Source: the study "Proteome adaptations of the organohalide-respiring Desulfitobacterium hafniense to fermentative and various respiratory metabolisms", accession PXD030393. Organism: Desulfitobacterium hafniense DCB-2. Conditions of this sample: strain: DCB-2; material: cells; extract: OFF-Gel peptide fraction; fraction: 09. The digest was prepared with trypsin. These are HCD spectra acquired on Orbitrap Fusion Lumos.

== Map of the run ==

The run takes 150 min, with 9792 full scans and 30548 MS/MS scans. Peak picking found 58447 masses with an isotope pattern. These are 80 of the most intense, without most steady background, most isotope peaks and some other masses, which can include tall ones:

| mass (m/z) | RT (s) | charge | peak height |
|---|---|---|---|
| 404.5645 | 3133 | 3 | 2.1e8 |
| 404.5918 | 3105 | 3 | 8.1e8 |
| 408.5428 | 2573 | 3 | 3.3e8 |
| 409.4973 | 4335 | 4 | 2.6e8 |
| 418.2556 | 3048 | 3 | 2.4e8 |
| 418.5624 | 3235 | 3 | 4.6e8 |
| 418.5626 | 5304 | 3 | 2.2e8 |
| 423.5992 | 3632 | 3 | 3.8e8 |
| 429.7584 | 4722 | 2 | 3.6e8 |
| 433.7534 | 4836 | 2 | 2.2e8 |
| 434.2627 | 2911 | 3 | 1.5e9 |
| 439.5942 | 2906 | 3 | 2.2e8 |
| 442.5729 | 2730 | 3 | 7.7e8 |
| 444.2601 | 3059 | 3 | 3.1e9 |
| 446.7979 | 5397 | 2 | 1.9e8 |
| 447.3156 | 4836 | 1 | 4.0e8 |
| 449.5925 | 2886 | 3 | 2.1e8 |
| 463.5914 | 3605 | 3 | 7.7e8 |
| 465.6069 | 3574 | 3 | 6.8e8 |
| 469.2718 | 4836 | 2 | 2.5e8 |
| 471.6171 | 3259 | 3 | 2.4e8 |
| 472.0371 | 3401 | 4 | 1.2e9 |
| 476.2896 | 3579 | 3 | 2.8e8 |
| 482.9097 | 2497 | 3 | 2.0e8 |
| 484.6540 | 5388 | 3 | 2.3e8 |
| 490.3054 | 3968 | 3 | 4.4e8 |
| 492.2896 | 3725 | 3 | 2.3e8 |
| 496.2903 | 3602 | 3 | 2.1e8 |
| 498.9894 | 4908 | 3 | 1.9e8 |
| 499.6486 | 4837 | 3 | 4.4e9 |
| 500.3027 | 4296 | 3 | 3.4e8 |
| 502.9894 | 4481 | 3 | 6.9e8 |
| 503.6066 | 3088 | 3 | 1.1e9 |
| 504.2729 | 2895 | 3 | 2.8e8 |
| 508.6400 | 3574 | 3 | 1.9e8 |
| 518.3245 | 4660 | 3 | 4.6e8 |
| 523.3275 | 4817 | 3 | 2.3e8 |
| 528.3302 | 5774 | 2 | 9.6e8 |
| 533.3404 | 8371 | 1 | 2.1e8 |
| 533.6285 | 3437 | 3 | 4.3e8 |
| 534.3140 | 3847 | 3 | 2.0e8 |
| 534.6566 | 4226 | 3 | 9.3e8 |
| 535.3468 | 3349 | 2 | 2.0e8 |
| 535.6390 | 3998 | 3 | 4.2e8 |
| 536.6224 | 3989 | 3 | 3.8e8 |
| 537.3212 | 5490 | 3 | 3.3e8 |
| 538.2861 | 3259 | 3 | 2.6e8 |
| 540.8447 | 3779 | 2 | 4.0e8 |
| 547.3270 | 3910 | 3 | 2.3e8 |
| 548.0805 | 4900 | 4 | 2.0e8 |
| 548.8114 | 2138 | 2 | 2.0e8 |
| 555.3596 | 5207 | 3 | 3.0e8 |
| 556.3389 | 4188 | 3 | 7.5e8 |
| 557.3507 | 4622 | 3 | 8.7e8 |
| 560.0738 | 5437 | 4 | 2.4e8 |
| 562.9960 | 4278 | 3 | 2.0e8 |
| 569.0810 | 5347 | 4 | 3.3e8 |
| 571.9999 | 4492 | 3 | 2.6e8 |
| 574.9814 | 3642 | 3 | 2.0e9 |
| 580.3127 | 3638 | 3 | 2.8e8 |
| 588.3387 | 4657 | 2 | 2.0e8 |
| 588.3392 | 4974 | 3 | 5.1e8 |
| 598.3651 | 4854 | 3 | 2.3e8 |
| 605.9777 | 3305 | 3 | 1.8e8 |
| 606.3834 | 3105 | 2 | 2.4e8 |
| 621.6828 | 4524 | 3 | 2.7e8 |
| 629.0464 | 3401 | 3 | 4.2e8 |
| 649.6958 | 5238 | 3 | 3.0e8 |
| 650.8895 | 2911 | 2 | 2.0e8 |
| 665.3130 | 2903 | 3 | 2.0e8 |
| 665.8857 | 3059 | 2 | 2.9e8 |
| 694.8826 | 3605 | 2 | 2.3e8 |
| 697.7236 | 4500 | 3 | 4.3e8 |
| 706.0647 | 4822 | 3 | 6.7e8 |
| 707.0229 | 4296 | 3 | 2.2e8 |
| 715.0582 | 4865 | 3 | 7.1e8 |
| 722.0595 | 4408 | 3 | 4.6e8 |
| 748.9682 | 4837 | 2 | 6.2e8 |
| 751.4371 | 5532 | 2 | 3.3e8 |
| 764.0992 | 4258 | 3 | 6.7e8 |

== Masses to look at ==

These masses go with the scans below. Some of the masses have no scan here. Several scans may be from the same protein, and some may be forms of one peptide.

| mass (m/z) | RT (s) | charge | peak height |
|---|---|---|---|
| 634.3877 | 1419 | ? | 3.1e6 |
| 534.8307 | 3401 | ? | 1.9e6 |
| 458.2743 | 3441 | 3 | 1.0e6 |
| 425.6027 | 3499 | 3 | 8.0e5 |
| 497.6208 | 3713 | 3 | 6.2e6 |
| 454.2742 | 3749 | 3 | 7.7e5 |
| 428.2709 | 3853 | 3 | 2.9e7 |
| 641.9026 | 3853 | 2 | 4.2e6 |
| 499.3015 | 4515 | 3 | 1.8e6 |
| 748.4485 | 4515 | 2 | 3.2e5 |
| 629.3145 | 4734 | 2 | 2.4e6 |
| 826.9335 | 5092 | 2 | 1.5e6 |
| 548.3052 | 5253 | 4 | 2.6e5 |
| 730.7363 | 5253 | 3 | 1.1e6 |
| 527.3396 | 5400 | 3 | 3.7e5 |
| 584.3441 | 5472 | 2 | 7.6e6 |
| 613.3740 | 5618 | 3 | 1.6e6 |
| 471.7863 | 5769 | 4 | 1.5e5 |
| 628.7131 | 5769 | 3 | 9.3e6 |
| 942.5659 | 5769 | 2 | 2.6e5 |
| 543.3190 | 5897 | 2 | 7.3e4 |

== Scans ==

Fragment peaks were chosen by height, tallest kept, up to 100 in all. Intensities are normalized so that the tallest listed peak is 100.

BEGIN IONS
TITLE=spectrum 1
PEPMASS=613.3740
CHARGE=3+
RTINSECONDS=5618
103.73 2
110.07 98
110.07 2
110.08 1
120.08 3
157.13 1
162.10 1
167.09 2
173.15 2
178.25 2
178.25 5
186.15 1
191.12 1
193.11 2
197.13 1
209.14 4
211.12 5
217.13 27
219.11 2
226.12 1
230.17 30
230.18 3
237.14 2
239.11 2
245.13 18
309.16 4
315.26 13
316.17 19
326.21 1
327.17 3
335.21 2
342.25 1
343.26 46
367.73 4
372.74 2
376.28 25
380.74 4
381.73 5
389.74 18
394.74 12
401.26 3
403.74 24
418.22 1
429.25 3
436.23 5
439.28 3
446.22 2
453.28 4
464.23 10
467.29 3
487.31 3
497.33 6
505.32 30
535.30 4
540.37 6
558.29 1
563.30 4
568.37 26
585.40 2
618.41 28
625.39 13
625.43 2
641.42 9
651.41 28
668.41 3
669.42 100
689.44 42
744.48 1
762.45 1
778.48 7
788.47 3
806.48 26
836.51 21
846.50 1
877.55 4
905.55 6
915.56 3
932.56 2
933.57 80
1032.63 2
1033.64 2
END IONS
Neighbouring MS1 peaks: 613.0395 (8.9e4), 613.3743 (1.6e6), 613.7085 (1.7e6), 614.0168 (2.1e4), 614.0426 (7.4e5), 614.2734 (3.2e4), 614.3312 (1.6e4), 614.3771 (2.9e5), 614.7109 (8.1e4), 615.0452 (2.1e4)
Proposed peptides:
1) [+229.1629]-IPGATHVPFALEK[+229.1629]: 99%
Interpreted peaks:
m/z 110.07: imm H
m/z 120.08: imm F
m/z 191.12: internal FA-CO
m/z 197.13: internal VP
m/z 209.14: internal HV-CO
m/z 211.12: internal TH-CO
m/z 217.13: internal PF-CO
m/z 219.11: internal FA
m/z 226.12: internal PGA
m/z 230.17: tag ion
m/z 237.14: internal HV
m/z 239.11: internal TH
m/z 245.13: internal PF
m/z 315.26: a1
m/z 316.17: internal PFA
m/z 327.17: internal PGAT
m/z 343.26: b1
m/z 376.28: y1
m/z 394.74: b6-H2O²⁺
m/z 403.74: b6²⁺
m/z 429.25: internal PFAL
m/z 453.28: b7²⁺
m/z 464.23: internal PGATH
m/z 467.29: y6²⁺
m/z 487.31: y2-H2O
m/z 497.33: b3
m/z 505.32: y2
m/z 540.37: a4
m/z 558.29: internal PFALE
m/z 563.30: internal PGATHV
m/z 568.37: b4
m/z 618.41: y3
m/z 641.42: a5
m/z 651.41: b5-H2O
m/z 669.42: b5
m/z 689.44: y4
m/z 778.48: a6
m/z 788.47: b6-H2O
m/z 806.48: b6
m/z 836.51: y5
m/z 877.55: a7
m/z 905.55: b7
m/z 915.56: y6-H2O
m/z 933.57: y6
m/z 1032.63: y7
m/z 1033.64: y7+i

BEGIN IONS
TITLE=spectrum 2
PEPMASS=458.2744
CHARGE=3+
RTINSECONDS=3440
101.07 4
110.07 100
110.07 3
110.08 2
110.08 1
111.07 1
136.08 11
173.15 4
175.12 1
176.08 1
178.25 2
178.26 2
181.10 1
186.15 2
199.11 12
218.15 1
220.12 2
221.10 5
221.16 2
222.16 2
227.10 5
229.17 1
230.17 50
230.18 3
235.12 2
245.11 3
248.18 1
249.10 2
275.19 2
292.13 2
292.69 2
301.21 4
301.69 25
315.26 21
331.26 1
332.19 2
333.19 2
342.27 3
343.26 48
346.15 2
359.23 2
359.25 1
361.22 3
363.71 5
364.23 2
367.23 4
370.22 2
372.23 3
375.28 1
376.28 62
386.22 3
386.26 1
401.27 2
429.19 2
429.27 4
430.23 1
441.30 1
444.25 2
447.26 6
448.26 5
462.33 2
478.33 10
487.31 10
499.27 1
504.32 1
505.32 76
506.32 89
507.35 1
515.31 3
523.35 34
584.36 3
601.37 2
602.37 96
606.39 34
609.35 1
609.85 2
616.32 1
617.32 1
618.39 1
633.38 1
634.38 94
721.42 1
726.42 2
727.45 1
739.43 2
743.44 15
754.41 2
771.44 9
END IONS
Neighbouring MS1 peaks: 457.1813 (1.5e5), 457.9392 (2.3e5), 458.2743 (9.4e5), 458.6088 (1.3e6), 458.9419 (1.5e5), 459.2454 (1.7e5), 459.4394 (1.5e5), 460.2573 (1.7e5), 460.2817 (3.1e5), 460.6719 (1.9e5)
Proposed peptides:
1) [+229.1629]-IYQHPEK[+229.1629]: 99%
Interpreted peaks:
m/z 101.07: imm Q
m/z 110.07: imm H
m/z 136.08: imm Y
m/z 199.11: internal PE-CO
m/z 227.10: internal PE
m/z 230.17: tag ion
m/z 235.12: internal HP
m/z 292.13: internal YQ
m/z 292.69: y3-H2O²⁺
m/z 301.69: y3²⁺
m/z 315.26: a1
m/z 343.26: b1
m/z 359.25: y1-NH3
m/z 361.22: y4-H2O²⁺
m/z 370.22: y4²⁺
m/z 376.28: y1
m/z 386.22: b4²⁺
m/z 429.19: internal YQH
m/z 478.33: a2
m/z 487.31: y2-H2O
m/z 499.27: b6²⁺
m/z 505.32: y2
m/z 506.32: b2
m/z 584.36: y3-H2O
m/z 602.37: y3
m/z 606.39: a3
m/z 634.38: b3
m/z 721.42: y4-H2O
m/z 739.43: y4
m/z 743.44: a4
m/z 754.41: b4-NH3
m/z 771.44: b4

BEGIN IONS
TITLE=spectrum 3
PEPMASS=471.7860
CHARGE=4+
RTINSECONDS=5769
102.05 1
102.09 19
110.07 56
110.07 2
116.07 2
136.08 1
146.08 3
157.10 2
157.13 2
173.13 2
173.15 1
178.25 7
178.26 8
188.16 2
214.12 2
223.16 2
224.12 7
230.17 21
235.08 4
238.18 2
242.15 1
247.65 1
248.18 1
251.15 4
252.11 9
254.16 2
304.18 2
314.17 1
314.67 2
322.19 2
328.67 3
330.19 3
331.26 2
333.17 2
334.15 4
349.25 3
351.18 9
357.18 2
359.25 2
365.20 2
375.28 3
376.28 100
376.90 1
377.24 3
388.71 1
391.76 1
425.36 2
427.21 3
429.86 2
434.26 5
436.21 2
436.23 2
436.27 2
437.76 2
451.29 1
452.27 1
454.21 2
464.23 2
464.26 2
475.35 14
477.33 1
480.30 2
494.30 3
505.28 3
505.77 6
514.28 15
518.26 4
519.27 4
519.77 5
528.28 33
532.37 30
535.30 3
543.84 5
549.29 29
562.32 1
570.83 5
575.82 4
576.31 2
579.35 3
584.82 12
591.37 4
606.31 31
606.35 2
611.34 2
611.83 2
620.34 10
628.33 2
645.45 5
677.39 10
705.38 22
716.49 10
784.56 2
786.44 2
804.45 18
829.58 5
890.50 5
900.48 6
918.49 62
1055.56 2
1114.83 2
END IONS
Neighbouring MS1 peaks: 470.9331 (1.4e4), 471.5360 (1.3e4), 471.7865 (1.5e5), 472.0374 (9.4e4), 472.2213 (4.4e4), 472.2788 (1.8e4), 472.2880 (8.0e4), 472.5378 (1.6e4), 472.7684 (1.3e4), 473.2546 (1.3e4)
Proposed peptides:
1) [+229.1629]-FGDGVVNHLALGVK[+229.1629]: 99%
Interpreted peaks:
m/z 110.07: imm H
m/z 157.10: internal GV
m/z 214.12: internal VN
m/z 223.16: internal HL-CO
m/z 224.12: internal NH-CO
m/z 230.17: tag ion
m/z 238.18: y2²⁺
m/z 242.15: internal ALG
m/z 251.15: internal HL
m/z 252.11: internal NH
m/z 322.19: internal HLA
m/z 349.25: a1
m/z 351.18: internal VNH
m/z 359.25: y1-NH3
m/z 365.20: internal NHL
m/z 376.28: y1
m/z 377.24: b1
m/z 434.26: b2
m/z 436.23: internal NHLA
m/z 464.26: internal VNHL
m/z 475.35: y2
m/z 519.77: b8-NH3²⁺
m/z 528.28: b8²⁺
m/z 532.37: y3
m/z 549.29: b3
m/z 575.82: b9-H2O²⁺
m/z 576.31: b9-NH3²⁺
m/z 584.82: b9²⁺
m/z 606.31: b4
m/z 611.34: b10-H2O²⁺
m/z 611.83: b10-NH3²⁺
m/z 620.34: b10²⁺
m/z 645.45: y4
m/z 677.39: a5
m/z 705.38: b5
m/z 716.49: y5
m/z 786.44: b6-H2O
m/z 804.45: b6
m/z 829.58: y6
m/z 890.50: a7
m/z 900.48: b7-H2O
m/z 918.49: b7
m/z 1055.56: b8

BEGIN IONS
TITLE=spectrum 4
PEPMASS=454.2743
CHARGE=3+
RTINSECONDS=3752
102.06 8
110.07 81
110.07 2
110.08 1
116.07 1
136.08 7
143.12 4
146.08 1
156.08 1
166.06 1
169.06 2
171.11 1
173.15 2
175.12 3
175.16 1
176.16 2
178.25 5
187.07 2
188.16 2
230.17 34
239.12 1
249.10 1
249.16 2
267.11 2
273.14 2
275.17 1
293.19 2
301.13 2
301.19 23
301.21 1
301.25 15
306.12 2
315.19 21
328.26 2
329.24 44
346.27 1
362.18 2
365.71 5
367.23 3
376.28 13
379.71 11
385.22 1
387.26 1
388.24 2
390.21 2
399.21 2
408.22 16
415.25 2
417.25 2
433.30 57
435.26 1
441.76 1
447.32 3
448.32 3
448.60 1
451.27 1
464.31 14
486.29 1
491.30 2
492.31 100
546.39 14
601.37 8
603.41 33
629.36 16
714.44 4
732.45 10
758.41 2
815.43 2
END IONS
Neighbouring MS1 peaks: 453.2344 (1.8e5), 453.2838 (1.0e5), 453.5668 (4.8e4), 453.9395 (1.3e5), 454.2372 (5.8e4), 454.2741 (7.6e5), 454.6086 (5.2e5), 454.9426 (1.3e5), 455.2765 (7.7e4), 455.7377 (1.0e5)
Proposed peptides:
1) [+229.1629]-VYHEGLGK[+229.1629]: 99%
Interpreted peaks:
m/z 102.06: imm E
m/z 110.07: imm H
m/z 136.08: imm Y
m/z 143.12: internal GL-CO
m/z 169.06: internal EG-H2O
m/z 171.11: internal GL
m/z 187.07: internal EG
m/z 230.17: tag ion
m/z 239.12: internal HE-CO
m/z 249.10: internal HE-H2O
m/z 267.11: internal HE
m/z 273.14: internal YH-CO
m/z 301.13: internal YH
m/z 301.25: a1
m/z 315.19: b3²⁺
m/z 329.24: b1
m/z 376.28: y1
m/z 379.71: b4²⁺
m/z 399.21: b5-H2O²⁺
m/z 408.22: b5²⁺
m/z 433.30: y2
m/z 435.26: y6²⁺
m/z 464.31: a2
m/z 492.31: b2
m/z 546.39: y3
m/z 601.37: a3
m/z 603.41: y4
m/z 629.36: b3
m/z 714.44: y5-H2O
m/z 732.45: y5
m/z 758.41: b4
m/z 815.43: b5

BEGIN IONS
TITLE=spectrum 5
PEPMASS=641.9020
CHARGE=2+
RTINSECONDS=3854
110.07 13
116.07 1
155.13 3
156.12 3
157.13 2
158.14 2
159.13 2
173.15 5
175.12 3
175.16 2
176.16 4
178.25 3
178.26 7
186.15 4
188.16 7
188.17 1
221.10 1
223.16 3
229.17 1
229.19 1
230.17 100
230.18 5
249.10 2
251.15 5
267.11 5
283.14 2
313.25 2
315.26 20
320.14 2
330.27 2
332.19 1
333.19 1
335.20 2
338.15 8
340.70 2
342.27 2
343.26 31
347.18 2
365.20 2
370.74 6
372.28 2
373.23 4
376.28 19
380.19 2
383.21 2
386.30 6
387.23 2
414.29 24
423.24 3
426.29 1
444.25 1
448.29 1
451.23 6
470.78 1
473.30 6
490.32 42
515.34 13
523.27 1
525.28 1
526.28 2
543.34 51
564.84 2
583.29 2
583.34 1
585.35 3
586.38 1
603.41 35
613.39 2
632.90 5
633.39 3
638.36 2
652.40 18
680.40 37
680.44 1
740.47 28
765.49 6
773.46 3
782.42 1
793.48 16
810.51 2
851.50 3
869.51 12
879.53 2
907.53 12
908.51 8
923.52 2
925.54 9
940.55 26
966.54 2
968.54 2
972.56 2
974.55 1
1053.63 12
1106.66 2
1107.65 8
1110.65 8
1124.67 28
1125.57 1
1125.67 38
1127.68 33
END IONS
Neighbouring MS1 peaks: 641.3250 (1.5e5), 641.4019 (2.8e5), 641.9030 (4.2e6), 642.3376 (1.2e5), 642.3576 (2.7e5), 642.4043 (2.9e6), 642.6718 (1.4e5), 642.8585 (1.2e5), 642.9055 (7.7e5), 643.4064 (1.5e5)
Proposed peptides:
1) [+229.1629]-LAEHLNK[+229.1629]: 99%
Interpreted peaks:
m/z 110.07: imm H
m/z 223.16: internal HL-CO
m/z 230.17: tag ion
m/z 249.10: internal EH-H2O
m/z 251.15: internal HL
m/z 267.11: internal EH
m/z 315.26: a1
m/z 320.14: internal AEH-H2O
m/z 338.15: internal AEH
m/z 340.70: b4²⁺
m/z 343.26: b1
m/z 365.20: internal HLN
m/z 370.74: y4²⁺
m/z 376.28: y1
m/z 380.19: internal EHL
m/z 386.30: a2
m/z 414.29: b2
m/z 451.23: internal AEHL
m/z 470.78: y6²⁺
m/z 473.30: y2-NH3
m/z 490.32: y2
m/z 515.34: a3
m/z 543.34: b3
m/z 586.38: y3-NH3
m/z 603.41: y3
m/z 632.90: parent-H2O²⁺
m/z 633.39: parent-NH3²⁺
m/z 652.40: a4
m/z 680.40: b4
m/z 740.47: y4
m/z 765.49: a5
m/z 793.48: b5
m/z 851.50: y5-H2O
m/z 869.51: y5
m/z 879.53: a6
m/z 907.53: b6
m/z 923.52: y6-NH3
m/z 940.55: y6

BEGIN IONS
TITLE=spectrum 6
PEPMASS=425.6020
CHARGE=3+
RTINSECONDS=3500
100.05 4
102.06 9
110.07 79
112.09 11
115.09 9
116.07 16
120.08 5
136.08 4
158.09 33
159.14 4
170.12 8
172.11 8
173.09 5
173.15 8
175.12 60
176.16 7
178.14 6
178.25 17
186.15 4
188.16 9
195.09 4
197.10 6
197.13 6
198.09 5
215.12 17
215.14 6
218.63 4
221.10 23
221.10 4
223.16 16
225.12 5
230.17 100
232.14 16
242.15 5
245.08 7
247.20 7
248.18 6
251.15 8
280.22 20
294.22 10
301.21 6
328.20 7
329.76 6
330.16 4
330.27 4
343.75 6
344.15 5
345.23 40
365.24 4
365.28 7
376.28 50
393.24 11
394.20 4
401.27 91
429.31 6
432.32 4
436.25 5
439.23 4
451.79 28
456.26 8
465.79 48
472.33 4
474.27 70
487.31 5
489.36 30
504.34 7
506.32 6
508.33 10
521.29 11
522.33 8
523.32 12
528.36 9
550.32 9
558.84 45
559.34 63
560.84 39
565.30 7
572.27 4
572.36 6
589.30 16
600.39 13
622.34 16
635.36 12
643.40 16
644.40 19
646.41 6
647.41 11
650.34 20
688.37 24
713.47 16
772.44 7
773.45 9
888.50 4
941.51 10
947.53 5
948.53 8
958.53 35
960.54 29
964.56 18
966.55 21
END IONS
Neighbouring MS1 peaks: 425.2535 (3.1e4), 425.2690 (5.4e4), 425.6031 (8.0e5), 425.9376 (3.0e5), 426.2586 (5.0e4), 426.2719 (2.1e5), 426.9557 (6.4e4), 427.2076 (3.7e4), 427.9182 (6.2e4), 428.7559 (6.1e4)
Proposed peptides:
1) [+229.1629]-K[+229.1629]VDELGR: 99%
Interpreted peaks:
m/z 102.06: imm E
m/z 112.09: imm R-NH3
m/z 158.09: y1-NH3
m/z 175.12: y1
m/z 197.10: y5³⁺
m/z 215.12: y2-NH3
m/z 230.17: tag ion
m/z 232.14: y2
m/z 294.22: b1²⁺
m/z 328.20: y3-NH3
m/z 343.75: b2²⁺
m/z 344.15: internal VDE
m/z 345.23: y3
m/z 401.27: b3²⁺
m/z 456.26: y4-H2O
m/z 465.79: b4²⁺
m/z 474.27: y4
m/z 522.33: b5²⁺
m/z 572.27: y5-NH3
m/z 589.30: y5
m/z 688.37: y6

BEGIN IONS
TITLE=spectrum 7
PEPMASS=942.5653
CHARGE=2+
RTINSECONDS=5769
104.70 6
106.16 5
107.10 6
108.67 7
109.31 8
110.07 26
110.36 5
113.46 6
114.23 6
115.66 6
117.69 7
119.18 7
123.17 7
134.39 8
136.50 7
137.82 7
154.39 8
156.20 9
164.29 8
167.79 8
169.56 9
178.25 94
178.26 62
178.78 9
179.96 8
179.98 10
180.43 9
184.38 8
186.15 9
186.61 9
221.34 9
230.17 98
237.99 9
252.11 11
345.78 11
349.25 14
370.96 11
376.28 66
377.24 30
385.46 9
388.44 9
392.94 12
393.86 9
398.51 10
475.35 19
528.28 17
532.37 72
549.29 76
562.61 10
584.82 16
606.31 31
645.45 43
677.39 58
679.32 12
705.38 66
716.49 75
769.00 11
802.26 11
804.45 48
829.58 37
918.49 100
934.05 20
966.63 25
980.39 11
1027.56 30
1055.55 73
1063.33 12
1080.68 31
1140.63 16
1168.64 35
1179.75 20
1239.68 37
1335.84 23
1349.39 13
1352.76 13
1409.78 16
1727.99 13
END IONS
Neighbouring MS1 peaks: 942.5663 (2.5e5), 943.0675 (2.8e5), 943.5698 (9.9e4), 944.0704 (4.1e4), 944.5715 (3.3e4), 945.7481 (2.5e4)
Same neutral mass as scan 3, at another charge and at about the same time. Shared peaks include that scan's b8²⁺, b9²⁺, y1, y2, y3, y4, y5 and y6.
Proposed peptides:
1) [+229.1629]-FGDGVVNHLALGVK[+229.1629]: 99%
Interpreted peaks:
m/z 110.07: imm H
m/z 230.17: tag ion
m/z 252.11: internal NH
m/z 349.25: a1
m/z 376.28: y1
m/z 377.24: b1
m/z 475.35: y2
m/z 528.28: b8²⁺
m/z 532.37: y3
m/z 549.29: b3
m/z 584.82: b9²⁺
m/z 606.31: b4
m/z 645.45: y4
m/z 677.39: a5
m/z 705.38: b5
m/z 716.49: y5
m/z 804.45: b6
m/z 829.58: y6
m/z 918.49: b7
m/z 934.05: parent-NH3²⁺
m/z 966.63: y7
m/z 1027.56: a8
m/z 1055.55: b8
m/z 1080.68: y8
m/z 1168.64: b9
m/z 1179.75: y9
m/z 1239.68: b10
m/z 1335.84: y11
m/z 1352.76: b11
m/z 1409.78: b12

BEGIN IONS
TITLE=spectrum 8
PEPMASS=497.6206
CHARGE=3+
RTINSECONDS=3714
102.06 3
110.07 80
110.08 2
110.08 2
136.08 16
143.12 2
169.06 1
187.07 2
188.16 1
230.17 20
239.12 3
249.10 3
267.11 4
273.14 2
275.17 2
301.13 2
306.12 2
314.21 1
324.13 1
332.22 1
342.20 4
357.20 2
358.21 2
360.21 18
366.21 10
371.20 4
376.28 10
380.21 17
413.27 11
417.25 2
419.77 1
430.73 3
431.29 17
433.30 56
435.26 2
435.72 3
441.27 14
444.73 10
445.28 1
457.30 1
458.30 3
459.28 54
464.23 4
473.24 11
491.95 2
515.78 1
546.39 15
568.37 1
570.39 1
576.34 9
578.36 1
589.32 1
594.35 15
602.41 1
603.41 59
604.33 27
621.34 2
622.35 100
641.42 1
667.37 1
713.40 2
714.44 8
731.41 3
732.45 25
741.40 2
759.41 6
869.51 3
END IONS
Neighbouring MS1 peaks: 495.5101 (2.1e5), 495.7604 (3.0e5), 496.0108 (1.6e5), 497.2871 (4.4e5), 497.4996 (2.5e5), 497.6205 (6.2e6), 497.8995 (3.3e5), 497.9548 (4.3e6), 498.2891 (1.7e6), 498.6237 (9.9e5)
Proposed peptides: no peptide assigned

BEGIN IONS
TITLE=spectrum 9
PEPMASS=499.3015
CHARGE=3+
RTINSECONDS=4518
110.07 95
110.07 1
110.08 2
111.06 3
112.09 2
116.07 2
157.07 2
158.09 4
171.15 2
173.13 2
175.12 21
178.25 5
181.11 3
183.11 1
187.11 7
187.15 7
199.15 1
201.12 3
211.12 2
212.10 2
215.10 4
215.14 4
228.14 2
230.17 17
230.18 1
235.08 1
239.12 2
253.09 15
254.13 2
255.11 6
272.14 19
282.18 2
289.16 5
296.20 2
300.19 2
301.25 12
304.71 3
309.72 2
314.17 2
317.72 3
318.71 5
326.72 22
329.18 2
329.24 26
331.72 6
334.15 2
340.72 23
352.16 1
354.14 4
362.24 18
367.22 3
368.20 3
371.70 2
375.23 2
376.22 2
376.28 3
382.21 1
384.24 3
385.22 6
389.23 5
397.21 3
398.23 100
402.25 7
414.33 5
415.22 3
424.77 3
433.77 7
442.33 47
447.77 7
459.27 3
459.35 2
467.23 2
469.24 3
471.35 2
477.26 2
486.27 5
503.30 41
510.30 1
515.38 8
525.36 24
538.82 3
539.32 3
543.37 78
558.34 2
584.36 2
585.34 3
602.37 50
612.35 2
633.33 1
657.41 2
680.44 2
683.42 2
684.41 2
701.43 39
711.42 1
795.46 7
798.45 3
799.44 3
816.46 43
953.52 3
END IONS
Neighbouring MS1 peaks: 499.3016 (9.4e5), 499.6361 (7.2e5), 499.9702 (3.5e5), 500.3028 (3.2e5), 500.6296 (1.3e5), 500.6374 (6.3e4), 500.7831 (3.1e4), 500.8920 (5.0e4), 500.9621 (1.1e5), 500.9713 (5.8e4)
Proposed peptides:
1) [+229.1629]-VLTHDVVTLNR: 99%
Interpreted peaks:
m/z 110.07: imm H
m/z 112.09: imm R-NH3
m/z 158.09: y1-NH3
m/z 171.15: internal VV-CO
m/z 173.13: internal VT-CO
m/z 175.12: y1
m/z 183.11: internal VT-H2O
m/z 187.11: internal DV-CO
m/z 187.15: internal LT-CO
m/z 199.15: internal VV
m/z 201.12: internal VT
m/z 211.12: internal TH-CO
m/z 215.10: internal DV
m/z 215.14: internal LT
m/z 228.14: internal LN
m/z 230.17: tag ion
m/z 239.12: internal TH
m/z 253.09: internal HD
m/z 272.14: y2-NH3
m/z 282.18: internal VVT-H2O
m/z 289.16: y2
m/z 300.19: internal VVT
m/z 301.25: a1
m/z 314.17: internal DVV
m/z 329.18: internal TLN
m/z 329.24: b1
m/z 331.72: b4-H2O²⁺
m/z 340.72: b4²⁺
m/z 352.16: internal HDV
m/z 354.14: internal THD
m/z 384.24: y3-H2O
m/z 385.22: y3-NH3
m/z 389.23: b5-H2O²⁺
m/z 398.23: b5²⁺
m/z 402.25: y3
m/z 414.33: a2
m/z 415.22: internal DVVT
m/z 442.33: b2
m/z 447.77: b6²⁺
m/z 467.23: internal LTHD
m/z 477.26: y8²⁺
m/z 486.27: y4-NH3
m/z 503.30: y4
m/z 515.38: a3
m/z 525.36: b3-H2O
m/z 538.82: b8-H2O²⁺
m/z 539.32: b8-H2O²⁺+i
m/z 543.37: b3
m/z 584.36: y5-H2O
m/z 585.34: y5-NH3
m/z 602.37: y5
m/z 680.44: b4
m/z 683.42: y6-H2O
m/z 684.41: y6-NH3
m/z 701.43: y6
m/z 795.46: b5
m/z 798.45: y7-H2O
m/z 799.44: y7-NH3
m/z 816.46: y7
m/z 953.52: y8

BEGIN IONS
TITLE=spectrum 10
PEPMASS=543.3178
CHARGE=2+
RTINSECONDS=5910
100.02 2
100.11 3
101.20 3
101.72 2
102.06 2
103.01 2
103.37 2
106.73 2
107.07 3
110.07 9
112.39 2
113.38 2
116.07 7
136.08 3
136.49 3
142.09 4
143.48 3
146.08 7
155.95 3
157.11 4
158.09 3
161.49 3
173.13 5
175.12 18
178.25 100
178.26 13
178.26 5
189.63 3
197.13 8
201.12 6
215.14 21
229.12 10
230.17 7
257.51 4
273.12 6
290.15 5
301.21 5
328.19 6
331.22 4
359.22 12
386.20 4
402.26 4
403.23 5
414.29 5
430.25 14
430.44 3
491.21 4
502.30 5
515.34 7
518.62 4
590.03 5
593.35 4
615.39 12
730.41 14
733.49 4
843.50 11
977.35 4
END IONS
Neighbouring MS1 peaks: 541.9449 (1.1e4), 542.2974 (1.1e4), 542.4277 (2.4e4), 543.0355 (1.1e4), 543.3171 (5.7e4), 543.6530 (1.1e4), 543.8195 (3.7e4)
Proposed peptides: no confident match

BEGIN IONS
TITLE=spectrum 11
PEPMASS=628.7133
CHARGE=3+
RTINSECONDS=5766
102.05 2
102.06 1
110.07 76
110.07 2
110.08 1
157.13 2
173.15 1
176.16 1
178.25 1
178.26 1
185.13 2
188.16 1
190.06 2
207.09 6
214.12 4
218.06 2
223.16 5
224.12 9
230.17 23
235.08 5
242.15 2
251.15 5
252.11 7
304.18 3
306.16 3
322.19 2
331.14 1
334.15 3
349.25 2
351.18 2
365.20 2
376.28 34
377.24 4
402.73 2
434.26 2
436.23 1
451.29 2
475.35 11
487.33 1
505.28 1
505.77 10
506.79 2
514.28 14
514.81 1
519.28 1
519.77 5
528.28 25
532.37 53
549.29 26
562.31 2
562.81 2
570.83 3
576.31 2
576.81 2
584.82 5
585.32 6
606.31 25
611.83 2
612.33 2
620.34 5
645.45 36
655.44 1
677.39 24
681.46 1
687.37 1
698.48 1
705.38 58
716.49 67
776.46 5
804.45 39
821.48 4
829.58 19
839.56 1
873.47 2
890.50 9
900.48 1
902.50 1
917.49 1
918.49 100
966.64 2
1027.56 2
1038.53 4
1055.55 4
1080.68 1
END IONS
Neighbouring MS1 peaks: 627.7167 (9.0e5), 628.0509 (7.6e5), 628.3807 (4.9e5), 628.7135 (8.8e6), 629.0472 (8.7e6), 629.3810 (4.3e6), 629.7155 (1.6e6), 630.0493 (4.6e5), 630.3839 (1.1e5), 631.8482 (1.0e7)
The same neutral mass as scan 7, at another charge and at about the same time. Shared peaks include scan 7's y1, y2, y3, y4, y5, y6, y7 and y8.
Proposed peptides:
1) [+229.1629]-FGDGVVNHLALGVK[+229.1629]: 99%
Interpreted peaks:
m/z 110.07: imm H
m/z 157.13: internal LA-CO
m/z 185.13: internal LA
m/z 214.12: internal VN
m/z 223.16: internal HL-CO
m/z 224.12: internal NH-CO
m/z 230.17: tag ion
m/z 242.15: internal ALG
m/z 251.15: internal HL
m/z 252.11: internal NH
m/z 322.19: internal HLA
m/z 349.25: a1
m/z 351.18: internal VNH
m/z 365.20: internal NHL
m/z 376.28: y1
m/z 377.24: b1
m/z 434.26: b2
m/z 436.23: internal NHLA
m/z 475.35: y2
m/z 519.28: b8-H2O²⁺
m/z 519.77: b8-NH3²⁺
m/z 528.28: b8²⁺
m/z 532.37: y3
m/z 549.29: b3
m/z 576.31: b9-NH3²⁺
m/z 576.81: b9-NH3²⁺+i
m/z 584.82: b9²⁺
m/z 585.32: b9²⁺+i
m/z 606.31: b4
m/z 611.83: b10-NH3²⁺
m/z 612.33: b10-NH3²⁺+i
m/z 620.34: b10²⁺
m/z 645.45: y4
m/z 677.39: a5
m/z 687.37: b5-H2O
m/z 705.38: b5
m/z 716.49: y5
m/z 776.46: a6
m/z 804.45: b6
m/z 829.58: y6
m/z 890.50: a7
m/z 900.48: b7-H2O
m/z 918.49: b7
m/z 966.64: y7
m/z 1027.56: a8
m/z 1038.53: b8-NH3
m/z 1055.55: b8
m/z 1080.68: y8

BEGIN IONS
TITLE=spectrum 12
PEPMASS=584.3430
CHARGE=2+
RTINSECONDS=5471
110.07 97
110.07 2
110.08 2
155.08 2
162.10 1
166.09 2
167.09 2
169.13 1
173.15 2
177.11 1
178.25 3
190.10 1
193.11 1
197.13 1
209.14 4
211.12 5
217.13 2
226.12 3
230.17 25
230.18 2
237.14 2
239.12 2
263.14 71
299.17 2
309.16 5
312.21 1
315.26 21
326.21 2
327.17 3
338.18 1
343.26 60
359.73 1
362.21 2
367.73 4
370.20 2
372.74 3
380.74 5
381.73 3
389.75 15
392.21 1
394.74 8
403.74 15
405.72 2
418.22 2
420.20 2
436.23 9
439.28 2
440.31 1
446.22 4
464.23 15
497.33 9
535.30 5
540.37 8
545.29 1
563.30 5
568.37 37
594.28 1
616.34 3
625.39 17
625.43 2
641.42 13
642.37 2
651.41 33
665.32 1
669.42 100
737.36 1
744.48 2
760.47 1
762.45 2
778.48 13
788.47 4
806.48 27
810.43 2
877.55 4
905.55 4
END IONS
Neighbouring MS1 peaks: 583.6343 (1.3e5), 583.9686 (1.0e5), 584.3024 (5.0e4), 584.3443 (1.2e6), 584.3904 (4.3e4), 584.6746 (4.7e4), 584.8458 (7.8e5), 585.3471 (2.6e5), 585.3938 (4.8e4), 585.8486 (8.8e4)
Compared with scan 1, this peptide measures about 670.43 Da lighter. Shared peaks include that scan's b1, b3, b4, b5, b6, b6²⁺ and b7. Shifted by that mass: that scan's y5 to 166.09 (y1 here), y6 to 263.14 (y2 here), y7 to 362.21 (y3 here).
Proposed peptides:
1) [+229.1629]-IPGATHVPF: 99%
Interpreted peaks:
m/z 110.07: imm H
m/z 155.08: internal PG
m/z 166.09: y1
m/z 169.13: internal VP-CO
m/z 197.13: internal VP
m/z 209.14: internal HV-CO
m/z 211.12: internal TH-CO
m/z 226.12: internal PGA
m/z 230.17: tag ion
m/z 237.14: internal HV
m/z 239.12: internal TH
m/z 263.14: y2
m/z 315.26: a1
m/z 327.17: internal PGAT
m/z 338.18: internal THV
m/z 343.26: b1
m/z 362.21: y3
m/z 394.74: b6-H2O²⁺
m/z 403.74: b6²⁺
m/z 440.31: b2
m/z 464.23: internal PGATH
m/z 497.33: b3
m/z 540.37: a4
m/z 563.30: internal PGATHV
m/z 568.37: b4
m/z 641.42: a5
m/z 651.41: b5-H2O
m/z 669.42: b5
m/z 778.48: a6
m/z 788.47: b6-H2O
m/z 806.48: b6
m/z 877.55: a7
m/z 905.55: b7

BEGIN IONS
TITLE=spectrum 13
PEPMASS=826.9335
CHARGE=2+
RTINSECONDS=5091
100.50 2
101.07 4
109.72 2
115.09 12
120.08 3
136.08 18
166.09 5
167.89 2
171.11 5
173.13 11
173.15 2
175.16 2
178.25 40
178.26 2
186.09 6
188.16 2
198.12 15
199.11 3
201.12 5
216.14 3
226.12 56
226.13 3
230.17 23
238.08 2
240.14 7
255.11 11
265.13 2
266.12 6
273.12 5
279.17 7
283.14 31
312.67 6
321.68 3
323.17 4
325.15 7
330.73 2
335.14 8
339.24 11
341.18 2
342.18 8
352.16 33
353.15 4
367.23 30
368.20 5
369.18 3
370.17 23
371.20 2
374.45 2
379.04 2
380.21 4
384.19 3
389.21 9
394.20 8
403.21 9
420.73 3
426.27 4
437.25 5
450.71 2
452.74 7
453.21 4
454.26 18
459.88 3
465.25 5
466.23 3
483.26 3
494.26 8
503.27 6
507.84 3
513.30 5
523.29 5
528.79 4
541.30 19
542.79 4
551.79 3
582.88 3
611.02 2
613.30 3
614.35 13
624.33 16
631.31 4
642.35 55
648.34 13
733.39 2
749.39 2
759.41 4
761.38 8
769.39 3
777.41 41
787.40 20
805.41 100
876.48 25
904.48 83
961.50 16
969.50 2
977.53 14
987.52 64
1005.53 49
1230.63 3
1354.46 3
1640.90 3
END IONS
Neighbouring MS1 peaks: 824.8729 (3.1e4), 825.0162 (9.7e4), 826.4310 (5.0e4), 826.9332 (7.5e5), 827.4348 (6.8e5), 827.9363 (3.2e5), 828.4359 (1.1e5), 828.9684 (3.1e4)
Proposed peptides:
1) [+229.1629]-HSSTYVTPQGSLF: 99%
Interpreted peaks:
m/z 101.07: imm Q
m/z 120.08: imm F
m/z 136.08: imm Y
m/z 166.09: y1
m/z 171.11: internal TP-CO
m/z 173.13: internal VT-CO
m/z 186.09: internal QG
m/z 198.12: internal PQ-CO
m/z 199.11: internal TP
m/z 201.12: internal VT
m/z 226.12: internal PQ
m/z 230.17: tag ion
m/z 255.11: internal QGS-H2O
m/z 273.12: internal QGS
m/z 279.17: y2
m/z 283.14: internal PQG
m/z 339.24: a1
m/z 367.23: b1
m/z 370.17: internal PQGS
m/z 384.19: internal TPQG
m/z 426.27: a2
m/z 452.74: b6²⁺
m/z 454.26: b2
m/z 483.26: internal PQGSL
m/z 494.26: b7-H2O²⁺
m/z 503.27: b7²⁺
m/z 513.30: a3
m/z 523.29: b3-H2O
m/z 541.30: b3
m/z 542.79: b8-H2O²⁺
m/z 551.79: b8²⁺
m/z 614.35: a4
m/z 624.33: b4-H2O
m/z 631.31: y6-NH3
m/z 642.35: b4
m/z 648.34: y6
m/z 749.39: y7
m/z 777.41: a5
m/z 787.40: b5-H2O
m/z 805.41: b5
m/z 876.48: a6
m/z 904.48: b6
m/z 977.53: a7
m/z 987.52: b7-H2O
m/z 1005.53: b7
m/z 1230.63: b9

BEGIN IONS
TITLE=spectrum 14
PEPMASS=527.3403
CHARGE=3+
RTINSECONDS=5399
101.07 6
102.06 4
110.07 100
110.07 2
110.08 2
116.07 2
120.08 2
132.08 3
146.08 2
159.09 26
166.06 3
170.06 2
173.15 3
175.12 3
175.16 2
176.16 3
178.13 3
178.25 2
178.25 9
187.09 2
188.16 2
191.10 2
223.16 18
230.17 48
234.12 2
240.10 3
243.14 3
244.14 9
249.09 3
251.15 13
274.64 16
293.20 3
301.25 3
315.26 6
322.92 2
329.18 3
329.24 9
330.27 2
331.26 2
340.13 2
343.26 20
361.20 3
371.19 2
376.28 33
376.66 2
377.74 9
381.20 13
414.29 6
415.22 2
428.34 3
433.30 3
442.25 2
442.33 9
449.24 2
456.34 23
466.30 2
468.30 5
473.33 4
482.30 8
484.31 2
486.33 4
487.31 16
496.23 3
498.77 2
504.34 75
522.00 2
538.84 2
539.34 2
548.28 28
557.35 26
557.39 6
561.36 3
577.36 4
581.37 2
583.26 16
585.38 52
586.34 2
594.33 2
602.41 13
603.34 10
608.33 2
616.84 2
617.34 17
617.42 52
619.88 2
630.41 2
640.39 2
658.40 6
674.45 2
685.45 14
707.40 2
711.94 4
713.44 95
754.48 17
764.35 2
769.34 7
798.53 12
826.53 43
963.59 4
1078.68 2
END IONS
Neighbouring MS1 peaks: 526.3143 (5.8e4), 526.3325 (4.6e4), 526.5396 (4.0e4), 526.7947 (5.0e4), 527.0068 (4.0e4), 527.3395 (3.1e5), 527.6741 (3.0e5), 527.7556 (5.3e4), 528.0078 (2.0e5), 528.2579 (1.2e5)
Proposed peptides:
1) [+229.1629]-LLEQIHIQK[+229.1629]: 99%
Interpreted peaks:
m/z 101.07: imm Q
m/z 102.06: imm E
m/z 110.07: imm H
m/z 223.16: internal IH-CO
m/z 230.17: tag ion
m/z 243.14: internal LE
m/z 251.15: internal IH
m/z 315.26: a1
m/z 343.26: b1
m/z 371.19: internal LEQ
m/z 376.28: y1
m/z 377.74: y4²⁺
m/z 428.34: a2
m/z 456.34: b2
m/z 482.30: b6²⁺
m/z 486.33: y2-H2O
m/z 487.31: y2-NH3
m/z 504.34: y2
m/z 538.84: b7²⁺
m/z 557.39: a3
m/z 585.38: b3
m/z 617.42: y3
m/z 685.45: a4
m/z 713.44: b4
m/z 754.48: y4
m/z 798.53: a5
m/z 826.53: b5
m/z 963.59: b6

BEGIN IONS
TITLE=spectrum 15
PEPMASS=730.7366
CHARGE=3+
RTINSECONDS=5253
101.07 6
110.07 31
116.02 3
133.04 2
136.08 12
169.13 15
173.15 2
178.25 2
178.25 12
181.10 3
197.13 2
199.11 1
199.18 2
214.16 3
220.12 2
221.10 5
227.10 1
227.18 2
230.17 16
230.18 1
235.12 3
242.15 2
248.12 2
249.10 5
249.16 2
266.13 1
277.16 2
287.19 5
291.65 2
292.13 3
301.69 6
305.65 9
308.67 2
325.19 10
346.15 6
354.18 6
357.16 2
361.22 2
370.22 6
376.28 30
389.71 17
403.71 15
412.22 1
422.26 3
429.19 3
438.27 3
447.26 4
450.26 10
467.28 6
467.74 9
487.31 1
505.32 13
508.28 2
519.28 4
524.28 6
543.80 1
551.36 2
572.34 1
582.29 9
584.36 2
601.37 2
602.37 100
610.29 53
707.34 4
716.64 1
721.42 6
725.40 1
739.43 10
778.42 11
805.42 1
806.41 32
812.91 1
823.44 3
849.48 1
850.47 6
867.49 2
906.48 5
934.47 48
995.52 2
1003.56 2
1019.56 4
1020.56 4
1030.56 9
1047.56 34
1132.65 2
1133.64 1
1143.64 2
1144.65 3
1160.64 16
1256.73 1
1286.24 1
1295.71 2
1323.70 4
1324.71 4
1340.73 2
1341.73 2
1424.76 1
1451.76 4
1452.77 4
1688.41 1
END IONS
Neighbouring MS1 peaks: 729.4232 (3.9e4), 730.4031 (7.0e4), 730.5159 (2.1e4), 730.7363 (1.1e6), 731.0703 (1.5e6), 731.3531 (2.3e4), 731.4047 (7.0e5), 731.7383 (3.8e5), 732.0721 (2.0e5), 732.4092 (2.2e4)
Against scan 2, this peptide measures about 817.39 Da heavier. The peaks in common include that scan's y1, y2, y3, y3²⁺, y4 and y4²⁺. Moved by the same mass: that scan's b1 to 1160.64 (b8 here), b2 to 1323.70 (b9 here), b3 to 1451.76 (b10 here).
Proposed peptides:
1) [+229.1629]-GYC[+57.0215]PVQLIYQHPEK[+229.1629]: 99%
Interpreted peaks:
m/z 101.07: imm Q
m/z 110.07: imm H
m/z 133.04: imm C(cam)
m/z 136.08: imm Y
m/z 169.13: internal PV-CO
m/z 197.13: internal PV
m/z 199.11: internal PE-CO
m/z 199.18: internal LI-CO
m/z 214.16: internal QL-CO
m/z 227.10: internal PE
m/z 227.18: internal LI
m/z 230.17: tag ion
m/z 235.12: internal HP
m/z 242.15: internal QL
m/z 249.16: internal IY-CO
m/z 266.13: internal QH
m/z 277.16: internal IY
m/z 287.19: b1
m/z 292.13: internal YQ
m/z 301.69: y3²⁺
m/z 325.19: internal PVQ
m/z 357.16: internal C[+57.0215]PV
m/z 361.22: y4-H2O²⁺
m/z 370.22: y4²⁺
m/z 376.28: y1
m/z 422.26: a2
m/z 429.19: internal YQH
m/z 438.27: internal PVQL
m/z 450.26: b2
m/z 487.31: y2-H2O
m/z 505.32: y2
m/z 551.36: internal PVQLI
m/z 582.29: a3
m/z 584.36: y3-H2O
m/z 602.37: y3
m/z 610.29: b3
m/z 707.34: b4
m/z 721.42: y4-H2O
m/z 739.43: y4
m/z 778.42: a5
m/z 806.41: b5
m/z 849.48: y5-H2O
m/z 850.47: y5-NH3
m/z 867.49: y5
m/z 906.48: a6
m/z 934.47: b6
m/z 1019.56: a7
m/z 1020.56: a7+i
m/z 1030.56: y6
m/z 1047.56: b7
m/z 1132.65: a8
m/z 1143.64: y7
m/z 1160.64: b8
m/z 1256.73: y8
m/z 1295.71: a9
m/z 1323.70: b9
m/z 1324.71: b9+i
m/z 1451.76: b10
m/z 1452.77: b10+i

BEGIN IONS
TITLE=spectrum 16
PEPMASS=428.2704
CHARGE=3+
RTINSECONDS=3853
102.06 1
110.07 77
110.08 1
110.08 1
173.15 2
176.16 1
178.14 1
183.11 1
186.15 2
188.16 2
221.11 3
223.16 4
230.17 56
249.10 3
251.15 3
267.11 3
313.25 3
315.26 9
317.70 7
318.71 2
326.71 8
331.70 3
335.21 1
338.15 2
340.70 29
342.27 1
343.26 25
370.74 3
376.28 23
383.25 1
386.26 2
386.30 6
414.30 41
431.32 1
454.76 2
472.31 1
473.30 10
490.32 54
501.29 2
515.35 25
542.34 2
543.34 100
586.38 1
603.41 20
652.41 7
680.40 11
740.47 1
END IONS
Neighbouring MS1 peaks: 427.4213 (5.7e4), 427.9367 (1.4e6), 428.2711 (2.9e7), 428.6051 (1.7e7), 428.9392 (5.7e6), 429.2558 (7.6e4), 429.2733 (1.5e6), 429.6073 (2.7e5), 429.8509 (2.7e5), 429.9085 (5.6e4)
The same neutral mass as scan 5, at another charge and at about the same time. The peaks in common include scan 5's b3, b4, b4²⁺, y1, y2, y3, y4 and y4²⁺.
Proposed peptides:
1) [+229.1629]-LAEHLNK[+229.1629]: 99%
Interpreted peaks:
m/z 102.06: imm E
m/z 110.07: imm H
m/z 223.16: internal HL-CO
m/z 230.17: tag ion
m/z 249.10: internal EH-H2O
m/z 251.15: internal HL
m/z 267.11: internal EH
m/z 315.26: a1
m/z 331.70: b4-H2O²⁺
m/z 338.15: internal AEH
m/z 340.70: b4²⁺
m/z 343.26: b1
m/z 370.74: y4²⁺
m/z 376.28: y1
m/z 386.30: a2
m/z 414.30: b2
m/z 472.31: y2-H2O
m/z 473.30: y2-NH3
m/z 490.32: y2
m/z 515.35: a3
m/z 543.34: b3
m/z 586.38: y3-NH3
m/z 603.41: y3
m/z 652.41: a4
m/z 680.40: b4
m/z 740.47: y4

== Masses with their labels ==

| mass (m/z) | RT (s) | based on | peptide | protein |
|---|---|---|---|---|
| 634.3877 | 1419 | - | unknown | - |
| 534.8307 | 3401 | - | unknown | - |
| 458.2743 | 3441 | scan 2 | [+229.1629]-IYQHPEK[+229.1629] | ABC transporter related (B8G214) |
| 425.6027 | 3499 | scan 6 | [+229.1629]-K[+229.1629]VDELGR | Transcriptional regulator, AbrB family (B8FY29) |
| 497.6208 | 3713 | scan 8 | unknown | - |
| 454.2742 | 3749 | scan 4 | [+229.1629]-VYHEGLGK[+229.1629] | Alanine--glyoxylate transaminase (B8G0A9) |
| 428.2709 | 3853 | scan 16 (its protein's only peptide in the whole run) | [+229.1629]-LAEHLNK[+229.1629] | Flagellar protein FlaG protein (B8FTV5) (rests on one peptide) |
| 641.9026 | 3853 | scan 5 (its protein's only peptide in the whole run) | [+229.1629]-LAEHLNK[+229.1629] | Flagellar protein FlaG protein (B8FTV5) (rests on one peptide) |
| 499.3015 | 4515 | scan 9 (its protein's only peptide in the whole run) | [+229.1629]-VLTHDVVTLNR | DUF3828 domain-containing protein (B8G253) (rests on one peptide) |
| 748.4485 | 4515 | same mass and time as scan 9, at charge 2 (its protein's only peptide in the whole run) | [+229.1629]-VLTHDVVTLNR | DUF3828 domain-containing protein (B8G253) (rests on one peptide) |
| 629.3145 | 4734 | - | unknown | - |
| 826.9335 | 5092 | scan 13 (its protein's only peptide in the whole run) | [+229.1629]-HSSTYVTPQGSLF | DUF1934 domain-containing protein (B8G0A6) (rests on one peptide) |
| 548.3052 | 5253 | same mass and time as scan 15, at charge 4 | [+229.1629]-GYC[+57.0215]PVQLIYQHPEK[+229.1629] | ABC transporter related (B8G214) |
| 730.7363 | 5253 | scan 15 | [+229.1629]-GYC[+57.0215]PVQLIYQHPEK[+229.1629] | ABC transporter related (B8G214) |
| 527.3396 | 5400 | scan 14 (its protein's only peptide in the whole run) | [+229.1629]-LLEQIHIQK[+229.1629] | RNA polymerase, sigma 54 subunit, RpoN (B8FXW3) (rests on one peptide) |
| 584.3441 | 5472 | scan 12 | [+229.1629]-IPGATHVPF | Carbon monoxide dehydrogenase (B8FX59) |
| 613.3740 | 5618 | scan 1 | [+229.1629]-IPGATHVPFALEK[+229.1629] | Carbon monoxide dehydrogenase (B8FX59) |
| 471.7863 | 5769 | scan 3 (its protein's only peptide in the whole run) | [+229.1629]-FGDGVVNHLALGVK[+229.1629] | Glyoxalase/bleomycin resistance protein/dioxygenase (B8G272) (rests on one peptide) |
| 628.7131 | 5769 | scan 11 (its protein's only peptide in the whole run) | [+229.1629]-FGDGVVNHLALGVK[+229.1629] | Glyoxalase/bleomycin resistance protein/dioxygenase (B8G272) (rests on one peptide) |
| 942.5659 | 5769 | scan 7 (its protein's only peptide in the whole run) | [+229.1629]-FGDGVVNHLALGVK[+229.1629] | Glyoxalase/bleomycin resistance protein/dioxygenase (B8G272) (rests on one peptide) |
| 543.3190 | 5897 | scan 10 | unknown | - |

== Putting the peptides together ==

- Scans 1 and 12: 2 peptides of Carbon monoxide dehydrogenase (Dhaf_0882, B8FX59). These scans cover residues 357-369 of its 635 residues.
- Scans 2 and 15: 2 peptides of ABC transporter related (Dhaf_1275, B8G214). These scans cover residues 70-83 of its 199 residues.